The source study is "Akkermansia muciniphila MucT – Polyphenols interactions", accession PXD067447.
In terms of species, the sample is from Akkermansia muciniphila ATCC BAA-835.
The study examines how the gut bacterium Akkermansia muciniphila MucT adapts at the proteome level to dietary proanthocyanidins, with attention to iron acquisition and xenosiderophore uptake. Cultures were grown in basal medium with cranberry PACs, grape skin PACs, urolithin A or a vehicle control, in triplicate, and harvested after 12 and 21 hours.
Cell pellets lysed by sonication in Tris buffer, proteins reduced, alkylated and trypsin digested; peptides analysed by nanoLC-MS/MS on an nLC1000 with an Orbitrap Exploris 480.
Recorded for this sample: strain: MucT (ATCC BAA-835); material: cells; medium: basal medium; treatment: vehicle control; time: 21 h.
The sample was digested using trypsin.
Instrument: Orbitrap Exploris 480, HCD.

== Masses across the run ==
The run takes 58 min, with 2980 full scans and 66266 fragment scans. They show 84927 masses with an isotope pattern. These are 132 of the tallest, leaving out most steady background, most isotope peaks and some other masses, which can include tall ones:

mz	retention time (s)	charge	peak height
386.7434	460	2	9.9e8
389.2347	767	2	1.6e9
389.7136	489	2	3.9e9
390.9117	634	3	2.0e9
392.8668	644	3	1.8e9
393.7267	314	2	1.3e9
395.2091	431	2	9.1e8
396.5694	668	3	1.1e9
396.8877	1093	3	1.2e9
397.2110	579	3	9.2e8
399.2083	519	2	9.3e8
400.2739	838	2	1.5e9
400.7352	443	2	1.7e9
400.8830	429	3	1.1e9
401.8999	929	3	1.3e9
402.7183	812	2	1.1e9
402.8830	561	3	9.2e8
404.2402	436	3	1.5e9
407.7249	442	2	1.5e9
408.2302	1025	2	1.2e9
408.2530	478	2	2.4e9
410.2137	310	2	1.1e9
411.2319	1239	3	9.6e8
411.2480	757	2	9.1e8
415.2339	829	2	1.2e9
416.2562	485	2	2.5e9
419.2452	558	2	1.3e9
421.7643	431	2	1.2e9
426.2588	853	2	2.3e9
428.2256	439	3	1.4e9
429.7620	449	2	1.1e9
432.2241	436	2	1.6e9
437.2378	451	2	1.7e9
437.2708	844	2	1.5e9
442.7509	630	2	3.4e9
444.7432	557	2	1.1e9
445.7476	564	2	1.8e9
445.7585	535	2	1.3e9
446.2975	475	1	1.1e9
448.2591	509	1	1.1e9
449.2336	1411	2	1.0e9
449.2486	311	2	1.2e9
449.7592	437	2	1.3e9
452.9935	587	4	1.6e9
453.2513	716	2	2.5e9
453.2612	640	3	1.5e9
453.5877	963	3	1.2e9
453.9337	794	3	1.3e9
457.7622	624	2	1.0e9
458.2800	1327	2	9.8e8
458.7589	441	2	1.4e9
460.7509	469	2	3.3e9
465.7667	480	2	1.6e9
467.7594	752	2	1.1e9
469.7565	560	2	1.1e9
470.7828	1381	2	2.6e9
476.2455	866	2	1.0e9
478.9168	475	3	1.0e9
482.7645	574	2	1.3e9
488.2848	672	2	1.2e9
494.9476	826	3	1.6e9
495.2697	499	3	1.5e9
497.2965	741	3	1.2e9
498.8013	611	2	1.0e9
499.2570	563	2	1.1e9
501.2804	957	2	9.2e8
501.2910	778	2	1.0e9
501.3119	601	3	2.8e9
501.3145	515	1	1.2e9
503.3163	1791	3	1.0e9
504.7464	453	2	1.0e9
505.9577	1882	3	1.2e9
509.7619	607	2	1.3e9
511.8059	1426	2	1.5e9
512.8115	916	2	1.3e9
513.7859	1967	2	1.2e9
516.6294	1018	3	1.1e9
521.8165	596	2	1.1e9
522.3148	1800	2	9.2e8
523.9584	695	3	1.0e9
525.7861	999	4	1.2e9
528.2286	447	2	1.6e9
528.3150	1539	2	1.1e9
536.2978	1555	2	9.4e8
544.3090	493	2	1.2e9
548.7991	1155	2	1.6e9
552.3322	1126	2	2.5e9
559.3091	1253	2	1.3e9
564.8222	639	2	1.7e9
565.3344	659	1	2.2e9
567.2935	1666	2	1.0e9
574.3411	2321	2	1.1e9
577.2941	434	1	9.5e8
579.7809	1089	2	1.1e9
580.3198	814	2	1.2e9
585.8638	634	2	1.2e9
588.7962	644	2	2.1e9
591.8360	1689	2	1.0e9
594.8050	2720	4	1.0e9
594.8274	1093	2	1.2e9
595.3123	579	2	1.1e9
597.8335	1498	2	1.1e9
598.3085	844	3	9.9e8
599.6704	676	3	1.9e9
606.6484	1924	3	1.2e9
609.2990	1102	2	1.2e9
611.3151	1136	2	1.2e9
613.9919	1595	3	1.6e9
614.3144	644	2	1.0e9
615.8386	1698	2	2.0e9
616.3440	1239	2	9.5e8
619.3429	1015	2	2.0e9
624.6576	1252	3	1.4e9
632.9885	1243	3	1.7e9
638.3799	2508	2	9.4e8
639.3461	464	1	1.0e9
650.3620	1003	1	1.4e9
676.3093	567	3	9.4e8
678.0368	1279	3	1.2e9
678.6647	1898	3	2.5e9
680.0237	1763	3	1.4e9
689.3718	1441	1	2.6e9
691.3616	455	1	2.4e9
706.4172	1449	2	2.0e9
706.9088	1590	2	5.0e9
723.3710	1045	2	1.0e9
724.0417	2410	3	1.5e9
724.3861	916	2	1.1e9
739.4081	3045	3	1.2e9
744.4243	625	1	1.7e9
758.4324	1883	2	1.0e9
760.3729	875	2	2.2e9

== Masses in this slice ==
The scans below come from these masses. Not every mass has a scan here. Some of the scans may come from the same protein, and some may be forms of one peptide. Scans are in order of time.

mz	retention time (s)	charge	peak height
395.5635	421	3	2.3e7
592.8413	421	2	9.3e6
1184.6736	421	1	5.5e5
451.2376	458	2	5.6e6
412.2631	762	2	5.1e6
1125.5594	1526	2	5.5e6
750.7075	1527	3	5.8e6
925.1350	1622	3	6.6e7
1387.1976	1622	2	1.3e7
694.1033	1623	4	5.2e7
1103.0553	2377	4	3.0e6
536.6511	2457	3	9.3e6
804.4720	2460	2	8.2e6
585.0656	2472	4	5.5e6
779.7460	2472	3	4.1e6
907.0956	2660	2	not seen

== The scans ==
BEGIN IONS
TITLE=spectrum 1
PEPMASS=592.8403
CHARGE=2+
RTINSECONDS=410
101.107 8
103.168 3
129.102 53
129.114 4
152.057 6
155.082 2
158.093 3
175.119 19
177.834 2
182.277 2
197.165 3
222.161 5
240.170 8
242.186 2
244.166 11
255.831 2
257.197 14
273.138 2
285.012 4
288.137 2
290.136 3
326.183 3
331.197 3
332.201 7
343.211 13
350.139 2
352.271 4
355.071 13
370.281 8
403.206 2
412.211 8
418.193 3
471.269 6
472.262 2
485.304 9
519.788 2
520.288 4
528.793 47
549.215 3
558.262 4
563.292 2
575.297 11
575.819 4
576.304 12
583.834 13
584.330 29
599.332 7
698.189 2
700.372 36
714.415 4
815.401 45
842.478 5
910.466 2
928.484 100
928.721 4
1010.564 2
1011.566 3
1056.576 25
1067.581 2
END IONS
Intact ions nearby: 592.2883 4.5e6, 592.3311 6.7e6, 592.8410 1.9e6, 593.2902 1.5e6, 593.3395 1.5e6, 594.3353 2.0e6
Putative peptide: KKLDTQQPAR
Confidence: firm, 99%
Protein: NADH-quinone oxidoreductase subunit B (nuoB, B2UPT6)
Labelled peaks: a1 101.107, imm(R) 129.114, y1-NH3 158.093, y1 175.119, b2-NH3 240.170, int(KL) 242.186, b2 257.197, y3-NH3 326.183, y3 343.211, b3-H2O 352.271, b3 370.281, y4 471.269, b4 485.304, y9-H2O++ 519.788, y9-NH3++ 520.288, y9++ 528.793, p-H2O++ 583.834, p-NH3++ 584.330, y5 599.332, y6 700.372, b6 714.415, y7 815.401, b7 842.478, y8-H2O 910.466, y8 928.484, b9 1010.564, b9 M+1 1011.566, y9 1056.576

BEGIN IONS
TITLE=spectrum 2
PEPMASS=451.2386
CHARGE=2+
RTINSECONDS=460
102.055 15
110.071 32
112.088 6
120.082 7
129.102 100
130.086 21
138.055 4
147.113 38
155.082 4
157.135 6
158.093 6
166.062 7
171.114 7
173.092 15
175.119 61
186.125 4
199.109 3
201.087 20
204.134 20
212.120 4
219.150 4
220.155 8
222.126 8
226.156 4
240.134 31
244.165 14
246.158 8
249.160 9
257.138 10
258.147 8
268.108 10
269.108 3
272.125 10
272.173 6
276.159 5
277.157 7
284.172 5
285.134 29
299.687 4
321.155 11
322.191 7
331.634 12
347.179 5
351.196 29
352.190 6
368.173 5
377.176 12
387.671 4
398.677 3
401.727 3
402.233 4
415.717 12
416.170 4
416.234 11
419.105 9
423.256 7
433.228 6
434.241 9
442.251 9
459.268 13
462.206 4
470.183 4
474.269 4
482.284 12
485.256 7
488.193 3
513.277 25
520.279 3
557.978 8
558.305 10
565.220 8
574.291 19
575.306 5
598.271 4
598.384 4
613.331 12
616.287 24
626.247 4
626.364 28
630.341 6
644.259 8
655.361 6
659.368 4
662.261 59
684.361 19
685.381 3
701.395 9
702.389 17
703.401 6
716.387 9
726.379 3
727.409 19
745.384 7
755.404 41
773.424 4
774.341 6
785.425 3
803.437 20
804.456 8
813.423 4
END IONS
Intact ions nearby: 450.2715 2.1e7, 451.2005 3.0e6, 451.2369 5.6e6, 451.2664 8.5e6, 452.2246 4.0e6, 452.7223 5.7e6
Putative peptide: AEAMARPR
Confidence: firm, 99%
Protein: phosphoglycolate phosphatase (Amuc_1462, B2UL11)
Labelled peaks: imm(E) 102.055, imm(R-NH3) 112.088, y1-NH3 158.093, a2 173.092, y1 175.119, b2 201.087, b3 272.125, y2 272.173, y6++ 351.196, y7++ 415.717, y4-NH3 482.284, y5-NH3 613.331, y5 630.341, y6-NH3 684.361, y6 701.395

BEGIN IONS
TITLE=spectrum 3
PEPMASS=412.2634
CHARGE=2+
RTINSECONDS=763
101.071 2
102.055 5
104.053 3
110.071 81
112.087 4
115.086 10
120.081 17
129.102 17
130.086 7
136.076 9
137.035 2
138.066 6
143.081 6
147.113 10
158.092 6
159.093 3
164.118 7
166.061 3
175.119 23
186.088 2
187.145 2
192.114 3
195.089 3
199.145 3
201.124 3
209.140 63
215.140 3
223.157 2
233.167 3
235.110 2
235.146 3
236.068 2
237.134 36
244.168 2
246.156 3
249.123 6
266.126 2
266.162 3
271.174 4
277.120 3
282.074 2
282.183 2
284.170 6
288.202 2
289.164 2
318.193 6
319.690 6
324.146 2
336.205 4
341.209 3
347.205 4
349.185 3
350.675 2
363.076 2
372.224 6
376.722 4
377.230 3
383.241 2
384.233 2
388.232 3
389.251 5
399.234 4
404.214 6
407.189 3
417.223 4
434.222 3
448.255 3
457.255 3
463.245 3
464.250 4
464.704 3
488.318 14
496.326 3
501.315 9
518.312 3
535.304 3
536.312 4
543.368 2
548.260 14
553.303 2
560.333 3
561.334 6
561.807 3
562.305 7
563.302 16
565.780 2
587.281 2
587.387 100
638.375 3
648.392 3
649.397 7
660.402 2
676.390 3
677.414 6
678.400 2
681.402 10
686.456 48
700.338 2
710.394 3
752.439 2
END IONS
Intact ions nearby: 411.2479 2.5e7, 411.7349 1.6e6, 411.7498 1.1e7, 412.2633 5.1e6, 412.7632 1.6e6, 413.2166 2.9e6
Putative peptide: HVVVTLR
Confidence: firm, 99%
Protein: phosphoglycolate phosphatase (Amuc_1462, B2UL11)
Labelled peaks: imm(H) 110.071, imm(R-NH3) 112.087, y1-NH3 158.092, y1 175.119, int(TL-CO) 187.145, int(VV) 199.145, int(VT) 201.124, a2 209.140, int(TL) 215.140, b2 237.134, y2-NH3 271.174, y2 288.202, b3-H2O 318.193, b3 336.205, y3-NH3 372.224, y3 389.251, y4 488.318, b5-H2O 518.312, y5 587.387, b6 649.397, y6 686.456

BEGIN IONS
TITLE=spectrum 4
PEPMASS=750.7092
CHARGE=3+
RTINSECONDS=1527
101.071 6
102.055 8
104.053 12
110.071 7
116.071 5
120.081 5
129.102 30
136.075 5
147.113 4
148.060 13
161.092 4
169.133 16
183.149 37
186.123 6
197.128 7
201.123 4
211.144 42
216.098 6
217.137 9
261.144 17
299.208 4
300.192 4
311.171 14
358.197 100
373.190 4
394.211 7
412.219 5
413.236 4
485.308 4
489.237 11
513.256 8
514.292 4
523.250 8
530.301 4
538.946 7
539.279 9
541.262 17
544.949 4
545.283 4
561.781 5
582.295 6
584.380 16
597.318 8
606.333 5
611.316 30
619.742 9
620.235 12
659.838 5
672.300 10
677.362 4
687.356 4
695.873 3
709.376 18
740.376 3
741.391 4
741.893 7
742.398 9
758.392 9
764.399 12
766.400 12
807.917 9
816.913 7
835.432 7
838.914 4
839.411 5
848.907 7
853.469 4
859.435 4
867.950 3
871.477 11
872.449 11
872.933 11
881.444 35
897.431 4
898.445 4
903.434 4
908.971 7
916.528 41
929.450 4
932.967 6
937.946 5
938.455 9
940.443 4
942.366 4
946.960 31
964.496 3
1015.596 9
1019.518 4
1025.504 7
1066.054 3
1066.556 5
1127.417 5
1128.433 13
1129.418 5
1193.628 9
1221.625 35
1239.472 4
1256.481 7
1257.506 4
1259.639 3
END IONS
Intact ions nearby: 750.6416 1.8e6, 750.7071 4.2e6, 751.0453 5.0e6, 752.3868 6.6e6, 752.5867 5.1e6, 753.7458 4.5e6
Putative peptide: KEEPREANAPVPVNTEMPLE
Confidence: firm, 99%
Protein: NADH-quinone oxidoreductase subunit B (nuoB, B2UPT6)
Labelled peaks: imm(E) 102.055, imm(M) 104.053, y1 148.060, y2 261.144, int(PVN) 311.171, y3 358.197, int(PVNT) 412.219, y4 489.237, b9++ 513.256, int(PVNTE) 541.262, b10++ 561.781, b11++ 611.316, b12++ 659.838, int(PVNTEM) 672.300, b13++ 709.376, b14++ 766.400, b15-H2O++ 807.917, b15++ 816.913, b16-NH3++ 872.933, b16++ 881.444, b17-H2O++ 937.946, b17-NH3++ 938.455, b17++ 946.960, b9 1025.504, a11 1193.628, b11 1221.625
Probably co-isolated: EVLAHHAIPAGANLTVKDGETISAGTMVAK/4 at m/z 751.15, with y1 147.113, y6 606.333, y7 677.362, b6 687.356, b7 758.392, y8 764.399, b8 871.477

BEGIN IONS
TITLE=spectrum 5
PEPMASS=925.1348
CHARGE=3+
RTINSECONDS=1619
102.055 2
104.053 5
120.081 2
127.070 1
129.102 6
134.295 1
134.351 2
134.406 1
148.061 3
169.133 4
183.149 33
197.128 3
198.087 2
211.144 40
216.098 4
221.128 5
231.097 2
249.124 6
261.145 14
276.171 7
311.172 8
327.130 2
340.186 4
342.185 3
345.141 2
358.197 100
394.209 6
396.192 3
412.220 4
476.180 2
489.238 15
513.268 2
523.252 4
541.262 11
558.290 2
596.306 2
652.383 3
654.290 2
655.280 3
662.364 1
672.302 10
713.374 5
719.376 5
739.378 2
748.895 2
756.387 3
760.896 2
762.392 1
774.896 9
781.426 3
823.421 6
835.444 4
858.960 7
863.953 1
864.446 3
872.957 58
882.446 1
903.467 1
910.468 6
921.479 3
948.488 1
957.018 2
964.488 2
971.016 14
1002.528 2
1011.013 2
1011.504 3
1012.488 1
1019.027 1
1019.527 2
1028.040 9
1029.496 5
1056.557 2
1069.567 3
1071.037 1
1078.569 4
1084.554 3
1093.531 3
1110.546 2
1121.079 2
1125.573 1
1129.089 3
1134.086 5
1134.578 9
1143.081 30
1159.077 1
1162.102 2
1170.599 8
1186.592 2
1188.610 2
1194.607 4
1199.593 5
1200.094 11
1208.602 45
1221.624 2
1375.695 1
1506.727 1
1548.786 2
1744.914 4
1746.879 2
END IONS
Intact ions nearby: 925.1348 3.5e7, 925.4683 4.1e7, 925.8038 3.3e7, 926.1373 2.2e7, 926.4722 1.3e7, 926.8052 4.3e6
Relative to scan 4, this peptide measures about 523.28 Da heavier. Shared peaks include scan 4's y1, y2, y3 and y4. Shifted by that mass, divided by the ion's charge: that scan's b9 to 1548.786 (b13 here), b9++ to 774.896 (b13++ here), b10++ to 823.421 (b14++ here), b11 to 1744.914 (b15 here), b11++ to 872.957 (b15++ here).
Putative peptide: TFFKKEEPREANAPVPVNTEMPLE
Confidence: firm, 99%
Protein: NADH-quinone oxidoreductase subunit B (nuoB, B2UPT6)
Labelled peaks: imm(E) 102.055, imm(M) 104.053, imm(F) 120.081, y1 148.061, int(PV-CO) 169.133, int(PL-CO) 183.149, int(PV) 197.128, int(NT-H2O) 198.087, int(PL) 211.144, int(NT) 216.098, a2 221.128, int(TE) 231.097, b2 249.124, y2 261.145, int(FK) 276.171, int(PVN) 311.172, int(NTE-H2O) 327.130, y3-H2O 340.186, int(MPL) 342.185, int(NTE) 345.141, y3 358.197, b3 396.192, int(PVNT) 412.220, int(NTEM) 476.180, y4 489.238, int(PVNTE) 541.262, b5 652.383, int(PVNTEM) 672.302, b12++ 739.378, b13++ 774.896, b6 781.426, b14++ 823.421, b15-H2O++ 863.953, b15-NH3++ 864.446, b15++ 872.957, b7 910.468, b16++ 921.479, b17++ 971.016, b18-H2O++ 1019.027, b18-NH3++ 1019.527, b18++ 1028.040, y9 1029.496, b19++ 1078.569, y10-H2O 1110.546, b20-H2O++ 1134.086, b20-NH3++ 1134.578, b20++ 1143.081, b21-H2O++ 1199.593, b21-NH3++ 1200.094, b21++ 1208.602, b13 1548.786, b15 1744.914

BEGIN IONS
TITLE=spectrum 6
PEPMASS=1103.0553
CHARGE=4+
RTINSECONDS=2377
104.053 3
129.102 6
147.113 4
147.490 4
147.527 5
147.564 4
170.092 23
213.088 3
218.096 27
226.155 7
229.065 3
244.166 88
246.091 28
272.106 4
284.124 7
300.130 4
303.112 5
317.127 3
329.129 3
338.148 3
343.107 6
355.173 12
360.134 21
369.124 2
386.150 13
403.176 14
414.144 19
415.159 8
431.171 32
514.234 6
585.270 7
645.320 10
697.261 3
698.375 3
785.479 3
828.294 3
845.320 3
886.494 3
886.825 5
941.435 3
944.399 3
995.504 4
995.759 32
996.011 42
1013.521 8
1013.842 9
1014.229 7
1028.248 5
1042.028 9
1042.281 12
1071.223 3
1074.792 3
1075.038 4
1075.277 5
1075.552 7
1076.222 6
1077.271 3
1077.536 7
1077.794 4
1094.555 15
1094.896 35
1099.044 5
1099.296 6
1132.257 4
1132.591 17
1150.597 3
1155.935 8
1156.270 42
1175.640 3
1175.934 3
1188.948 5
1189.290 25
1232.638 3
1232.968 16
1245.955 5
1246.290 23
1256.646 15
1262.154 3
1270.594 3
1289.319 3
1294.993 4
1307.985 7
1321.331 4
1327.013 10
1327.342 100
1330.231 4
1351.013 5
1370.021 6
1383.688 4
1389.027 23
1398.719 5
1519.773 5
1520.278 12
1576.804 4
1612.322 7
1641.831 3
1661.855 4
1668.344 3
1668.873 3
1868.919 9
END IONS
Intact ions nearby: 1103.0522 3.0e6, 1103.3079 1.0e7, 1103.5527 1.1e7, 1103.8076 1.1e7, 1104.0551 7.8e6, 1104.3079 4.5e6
Putative peptide: no peptide assigned

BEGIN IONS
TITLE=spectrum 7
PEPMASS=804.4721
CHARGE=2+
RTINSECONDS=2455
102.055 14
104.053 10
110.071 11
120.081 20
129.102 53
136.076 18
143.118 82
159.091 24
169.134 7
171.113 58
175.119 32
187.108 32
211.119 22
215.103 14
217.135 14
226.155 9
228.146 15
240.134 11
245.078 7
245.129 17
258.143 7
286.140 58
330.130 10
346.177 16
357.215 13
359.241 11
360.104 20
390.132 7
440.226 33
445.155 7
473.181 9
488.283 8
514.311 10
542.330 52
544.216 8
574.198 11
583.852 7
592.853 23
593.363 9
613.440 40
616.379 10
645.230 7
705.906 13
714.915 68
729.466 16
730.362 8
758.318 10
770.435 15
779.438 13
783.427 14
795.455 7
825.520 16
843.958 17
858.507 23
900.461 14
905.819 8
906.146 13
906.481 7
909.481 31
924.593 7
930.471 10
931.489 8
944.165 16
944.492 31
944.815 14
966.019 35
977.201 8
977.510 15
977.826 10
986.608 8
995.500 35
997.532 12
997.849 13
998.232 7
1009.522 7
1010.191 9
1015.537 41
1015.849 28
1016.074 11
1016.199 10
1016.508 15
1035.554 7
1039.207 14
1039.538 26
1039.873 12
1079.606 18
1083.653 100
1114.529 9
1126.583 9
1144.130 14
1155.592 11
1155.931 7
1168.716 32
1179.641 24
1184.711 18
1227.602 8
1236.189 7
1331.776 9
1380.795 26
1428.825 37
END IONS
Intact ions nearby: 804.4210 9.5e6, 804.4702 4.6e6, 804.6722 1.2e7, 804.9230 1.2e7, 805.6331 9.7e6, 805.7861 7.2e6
Putative peptide: ARPDMIVPDLLVLR
Confidence: good, 90%
Protein: phosphoglycolate phosphatase (Amuc_1462, B2UL11)
Labelled peaks: imm(M) 104.053, y1 175.119, b2-NH3 211.119, b2 228.146, b4 440.226, y5 613.440, b7 783.427, y7 825.520, y8 924.593, b9 995.500, y10 1168.716, y12 1380.795
Probably co-isolated: VADVDDELAEKVLMEEPFTPKELKEAIR/4 at m/z 804.42, with b2 171.113, b3 286.140, y3 359.241, y4 488.283, y5 616.379, y6 729.466, y7 858.507, y8 986.608, y9 1083.653, y10 1184.711, y11 1331.776, y12 1428.825

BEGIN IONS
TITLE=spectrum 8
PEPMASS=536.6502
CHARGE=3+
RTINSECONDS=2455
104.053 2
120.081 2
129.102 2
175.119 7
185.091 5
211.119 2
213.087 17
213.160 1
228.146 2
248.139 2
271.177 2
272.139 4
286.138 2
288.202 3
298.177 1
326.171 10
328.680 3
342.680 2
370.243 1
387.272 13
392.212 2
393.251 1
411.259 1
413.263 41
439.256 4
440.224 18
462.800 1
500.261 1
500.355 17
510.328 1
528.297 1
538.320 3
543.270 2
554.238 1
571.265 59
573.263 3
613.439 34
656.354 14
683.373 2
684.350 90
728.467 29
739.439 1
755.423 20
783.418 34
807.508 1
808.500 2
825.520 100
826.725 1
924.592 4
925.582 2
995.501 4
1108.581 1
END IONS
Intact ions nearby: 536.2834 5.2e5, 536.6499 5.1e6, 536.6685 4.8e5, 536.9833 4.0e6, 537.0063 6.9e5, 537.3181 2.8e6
Same neutral mass as scan 7, at another charge and at about the same time. The peaks in common include scan 7's b2, b4, b7, b9, y1, y5, y7 and y8.
Putative peptide: ARPDMIVPDLLVLR
Confidence: firm, 99%
Protein: phosphoglycolate phosphatase (Amuc_1462, B2UL11)
Labelled peaks: imm(M) 104.053, y1 175.119, int(PD-CO) 185.091, b2-NH3 211.119, int(PD) 213.087, int(IV) 213.160, b2 228.146, y2-NH3 271.177, b5++ 286.138, y2 288.202, int(PDL) 326.171, b6++ 342.680, y3-NH3 370.243, y3 387.272, b7++ 392.212, y7++ 413.263, int(PDLL) 439.256, b4 440.224, y8++ 462.800, y4 500.355, int(PDLLV) 538.320, a5 543.270, b5-NH3 554.238, b5 571.265, y5 613.439, a6 656.354, b6 684.350, y6 728.467, a7 755.423, b7 783.418, y7-H2O 807.508, y7-NH3 808.500, y7 825.520, y8 924.592, b9 995.501, b10 1108.581

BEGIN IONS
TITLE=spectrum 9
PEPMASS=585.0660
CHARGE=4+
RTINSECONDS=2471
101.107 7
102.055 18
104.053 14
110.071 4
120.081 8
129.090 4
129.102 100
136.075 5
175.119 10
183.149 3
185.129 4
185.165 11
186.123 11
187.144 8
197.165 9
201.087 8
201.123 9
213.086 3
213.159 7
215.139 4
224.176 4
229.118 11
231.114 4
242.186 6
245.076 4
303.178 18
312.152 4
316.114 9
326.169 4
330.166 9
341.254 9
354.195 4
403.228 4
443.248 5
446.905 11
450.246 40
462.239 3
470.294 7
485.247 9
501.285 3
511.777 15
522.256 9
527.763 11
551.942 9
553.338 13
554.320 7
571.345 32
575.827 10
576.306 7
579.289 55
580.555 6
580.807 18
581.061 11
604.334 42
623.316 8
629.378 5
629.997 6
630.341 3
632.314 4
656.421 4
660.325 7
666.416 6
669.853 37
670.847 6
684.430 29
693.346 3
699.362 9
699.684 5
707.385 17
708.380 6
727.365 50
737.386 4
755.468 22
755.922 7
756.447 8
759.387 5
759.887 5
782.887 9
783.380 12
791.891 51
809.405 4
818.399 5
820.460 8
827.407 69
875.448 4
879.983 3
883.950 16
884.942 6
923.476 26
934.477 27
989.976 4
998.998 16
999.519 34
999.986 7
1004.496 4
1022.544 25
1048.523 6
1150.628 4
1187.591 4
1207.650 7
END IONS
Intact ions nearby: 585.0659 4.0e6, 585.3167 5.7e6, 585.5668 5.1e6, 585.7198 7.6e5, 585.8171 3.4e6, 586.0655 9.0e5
Putative peptide: KLVETLAEDMGKVCLKEFGAR
Confidence: firm, 99%
Protein: phosphoglycolate phosphatase (Amuc_1462, B2UL11)
Labelled peaks: a1 101.107, imm(E) 102.055, imm(M) 104.053, imm(F) 120.081, y1 175.119, int(LA) 185.129, int(LV-CO) 185.165, int(GK) 186.123, int(TL-CO) 187.144, int(AE) 201.087, int(VE-CO) 201.123, int(LV) 213.159, int(TL) 215.139, b2-H2O 224.176, int(VE) 229.118, b2 242.186, int(ED) 245.076, y3 303.178, int(AED) 316.114, int(VET) 330.166, b3 341.254, y6++ 354.195, y11+++ 403.228, int(LVET) 443.248, y12+++ 446.905, y4 450.246, y8++ 462.239, b4 470.294, y13+++ 485.247, y9++ 511.777, y15+++ 551.942, b5-H2O 553.338, b5-NH3 554.320, b5 571.345, y10++ 575.827, y5 579.289, p-H2O++++ 580.555, p-NH3++++ 580.807, p-NH3++++ M+1 581.061, y11++ 604.334, y17+++ 623.316, b17+++ 629.997, b6-H2O 666.416, y12++ 669.853, b6 684.430, y19+++ 699.362, y6 707.385, y13++ 727.365, b7 755.468, b14++ 759.387, b14++ M+1 759.887, y14-H2O++ 782.887, y14-NH3++ 783.380, y14++ 791.891, y15-H2O++ 818.399, y7 820.460, y15++ 827.407, y16-NH3++ 875.448, b16++ 879.983, y16++ 883.950, y8 923.476, y17++ 934.477, y18-H2O++ 989.976, y18++ 998.998, b9 999.519, y9 1022.544, y19++ 1048.523, y10 1150.628, b11 1187.591, y11 1207.650

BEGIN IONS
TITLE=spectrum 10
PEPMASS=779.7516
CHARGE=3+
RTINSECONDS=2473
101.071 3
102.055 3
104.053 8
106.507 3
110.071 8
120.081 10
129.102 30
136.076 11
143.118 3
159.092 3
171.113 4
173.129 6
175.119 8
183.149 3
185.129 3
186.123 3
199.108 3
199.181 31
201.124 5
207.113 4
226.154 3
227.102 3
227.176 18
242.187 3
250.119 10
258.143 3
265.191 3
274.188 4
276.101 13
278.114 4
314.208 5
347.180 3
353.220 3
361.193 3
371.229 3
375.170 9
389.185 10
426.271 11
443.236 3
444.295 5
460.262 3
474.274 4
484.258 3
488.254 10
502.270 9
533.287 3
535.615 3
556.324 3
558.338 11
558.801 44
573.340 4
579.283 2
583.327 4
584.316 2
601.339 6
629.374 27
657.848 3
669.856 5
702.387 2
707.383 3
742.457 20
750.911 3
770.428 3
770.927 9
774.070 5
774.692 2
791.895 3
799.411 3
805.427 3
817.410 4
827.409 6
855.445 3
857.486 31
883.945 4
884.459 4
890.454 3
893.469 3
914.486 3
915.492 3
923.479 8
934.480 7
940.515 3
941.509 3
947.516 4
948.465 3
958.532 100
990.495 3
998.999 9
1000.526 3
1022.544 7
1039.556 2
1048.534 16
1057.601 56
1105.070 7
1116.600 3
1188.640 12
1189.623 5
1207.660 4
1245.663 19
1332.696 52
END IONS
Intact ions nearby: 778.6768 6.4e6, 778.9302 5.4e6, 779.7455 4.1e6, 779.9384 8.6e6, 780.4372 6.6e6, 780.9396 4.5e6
The same neutral mass as scan 9, in a different charge state and at about the same time. The peaks in common include scan 9's y11, y12++, y14++, y15++, y16++, y17++, y18++ and y19++.
Putative peptide: KLVETLAEDMGKVCLKEFGAR
Confidence: good, 90%
Protein: phosphoglycolate phosphatase (Amuc_1462, B2UL11)
Labelled peaks: imm(E) 102.055, imm(M) 104.053, imm(F) 120.081, y1 175.119, b2 242.187, y5 579.283, y12++ 669.856, y6 707.383, p-NH3+++ 774.070, y14++ 791.895, y15++ 827.409, y16++ 883.945, y8 923.479, y17++ 934.480, y18-NH3++ 990.495, y18++ 998.999, y9 1022.544, y19++ 1048.534, y20++ 1105.070, y11 1207.660
Probably co-isolated: LLSGMVTDIANGIVR/2 at m/z 779.94, with b2 227.176, y2 274.188, b3 314.208, b4 371.229, y4 444.295, b5 502.270, y5 558.338, b6 601.339, y6 629.374, b7 702.387, y7 742.457, b8 817.410, y8 857.486, y9 958.532, y10 1057.601, y11 1188.640, y12 1245.663, y13 1332.696

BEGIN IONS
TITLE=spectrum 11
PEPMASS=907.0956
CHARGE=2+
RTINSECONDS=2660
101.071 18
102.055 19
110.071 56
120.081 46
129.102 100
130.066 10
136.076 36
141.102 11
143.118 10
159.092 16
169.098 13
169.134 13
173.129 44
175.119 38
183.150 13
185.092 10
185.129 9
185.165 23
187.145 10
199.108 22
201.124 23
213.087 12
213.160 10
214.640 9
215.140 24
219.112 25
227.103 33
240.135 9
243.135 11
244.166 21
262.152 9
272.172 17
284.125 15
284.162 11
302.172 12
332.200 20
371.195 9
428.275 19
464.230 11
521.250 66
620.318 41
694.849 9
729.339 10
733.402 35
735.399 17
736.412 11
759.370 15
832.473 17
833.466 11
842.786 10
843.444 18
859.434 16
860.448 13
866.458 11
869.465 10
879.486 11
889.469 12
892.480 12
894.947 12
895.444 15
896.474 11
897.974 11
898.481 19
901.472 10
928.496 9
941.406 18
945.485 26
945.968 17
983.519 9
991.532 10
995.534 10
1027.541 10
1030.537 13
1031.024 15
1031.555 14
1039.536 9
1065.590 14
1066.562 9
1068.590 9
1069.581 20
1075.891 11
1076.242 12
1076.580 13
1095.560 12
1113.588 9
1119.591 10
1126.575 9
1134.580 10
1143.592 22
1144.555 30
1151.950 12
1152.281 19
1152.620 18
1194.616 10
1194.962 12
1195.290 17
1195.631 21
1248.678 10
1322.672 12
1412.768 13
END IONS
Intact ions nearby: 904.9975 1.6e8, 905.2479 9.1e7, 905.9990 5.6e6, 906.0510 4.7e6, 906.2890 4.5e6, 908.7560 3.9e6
Putative peptide: no reliable match

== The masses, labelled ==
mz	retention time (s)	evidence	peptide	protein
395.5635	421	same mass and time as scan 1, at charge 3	KKLDTQQPAR	nuoB
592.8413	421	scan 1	KKLDTQQPAR	nuoB
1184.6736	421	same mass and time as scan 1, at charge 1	KKLDTQQPAR	nuoB
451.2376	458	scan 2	AEAMARPR	phosphoglycolate phosphatase (B2UL11)
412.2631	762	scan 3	HVVVTLR	phosphoglycolate phosphatase (B2UL11)
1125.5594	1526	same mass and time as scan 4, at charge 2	KEEPREANAPVPVNTEMPLE	nuoB
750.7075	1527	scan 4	KEEPREANAPVPVNTEMPLE	nuoB
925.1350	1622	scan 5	TFFKKEEPREANAPVPVNTEMPLE	nuoB
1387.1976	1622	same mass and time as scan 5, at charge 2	TFFKKEEPREANAPVPVNTEMPLE	nuoB
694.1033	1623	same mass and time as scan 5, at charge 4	TFFKKEEPREANAPVPVNTEMPLE	nuoB
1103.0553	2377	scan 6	not assigned	-
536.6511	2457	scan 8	ARPDMIVPDLLVLR	phosphoglycolate phosphatase (B2UL11)
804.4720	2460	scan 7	ARPDMIVPDLLVLR	phosphoglycolate phosphatase (B2UL11)
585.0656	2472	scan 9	KLVETLAEDMGKVCLKEFGAR	phosphoglycolate phosphatase (B2UL11)
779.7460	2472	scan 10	KLVETLAEDMGKVCLKEFGAR	phosphoglycolate phosphatase (B2UL11)
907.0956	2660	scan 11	not assigned	-

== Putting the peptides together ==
- Scans 1, 4 and 5: 3 peptides of NADH-quinone oxidoreductase subunit B (nuoB, B2UPT6). These scans cover residues 160-193 of its 193 residues.
- Scans 2, 3, 7, 8, 9 and 10: 4 peptides of phosphoglycolate phosphatase (Amuc_1462, B2UL11). These scans cover residues 188-201 and 275-310 of its 330 residues.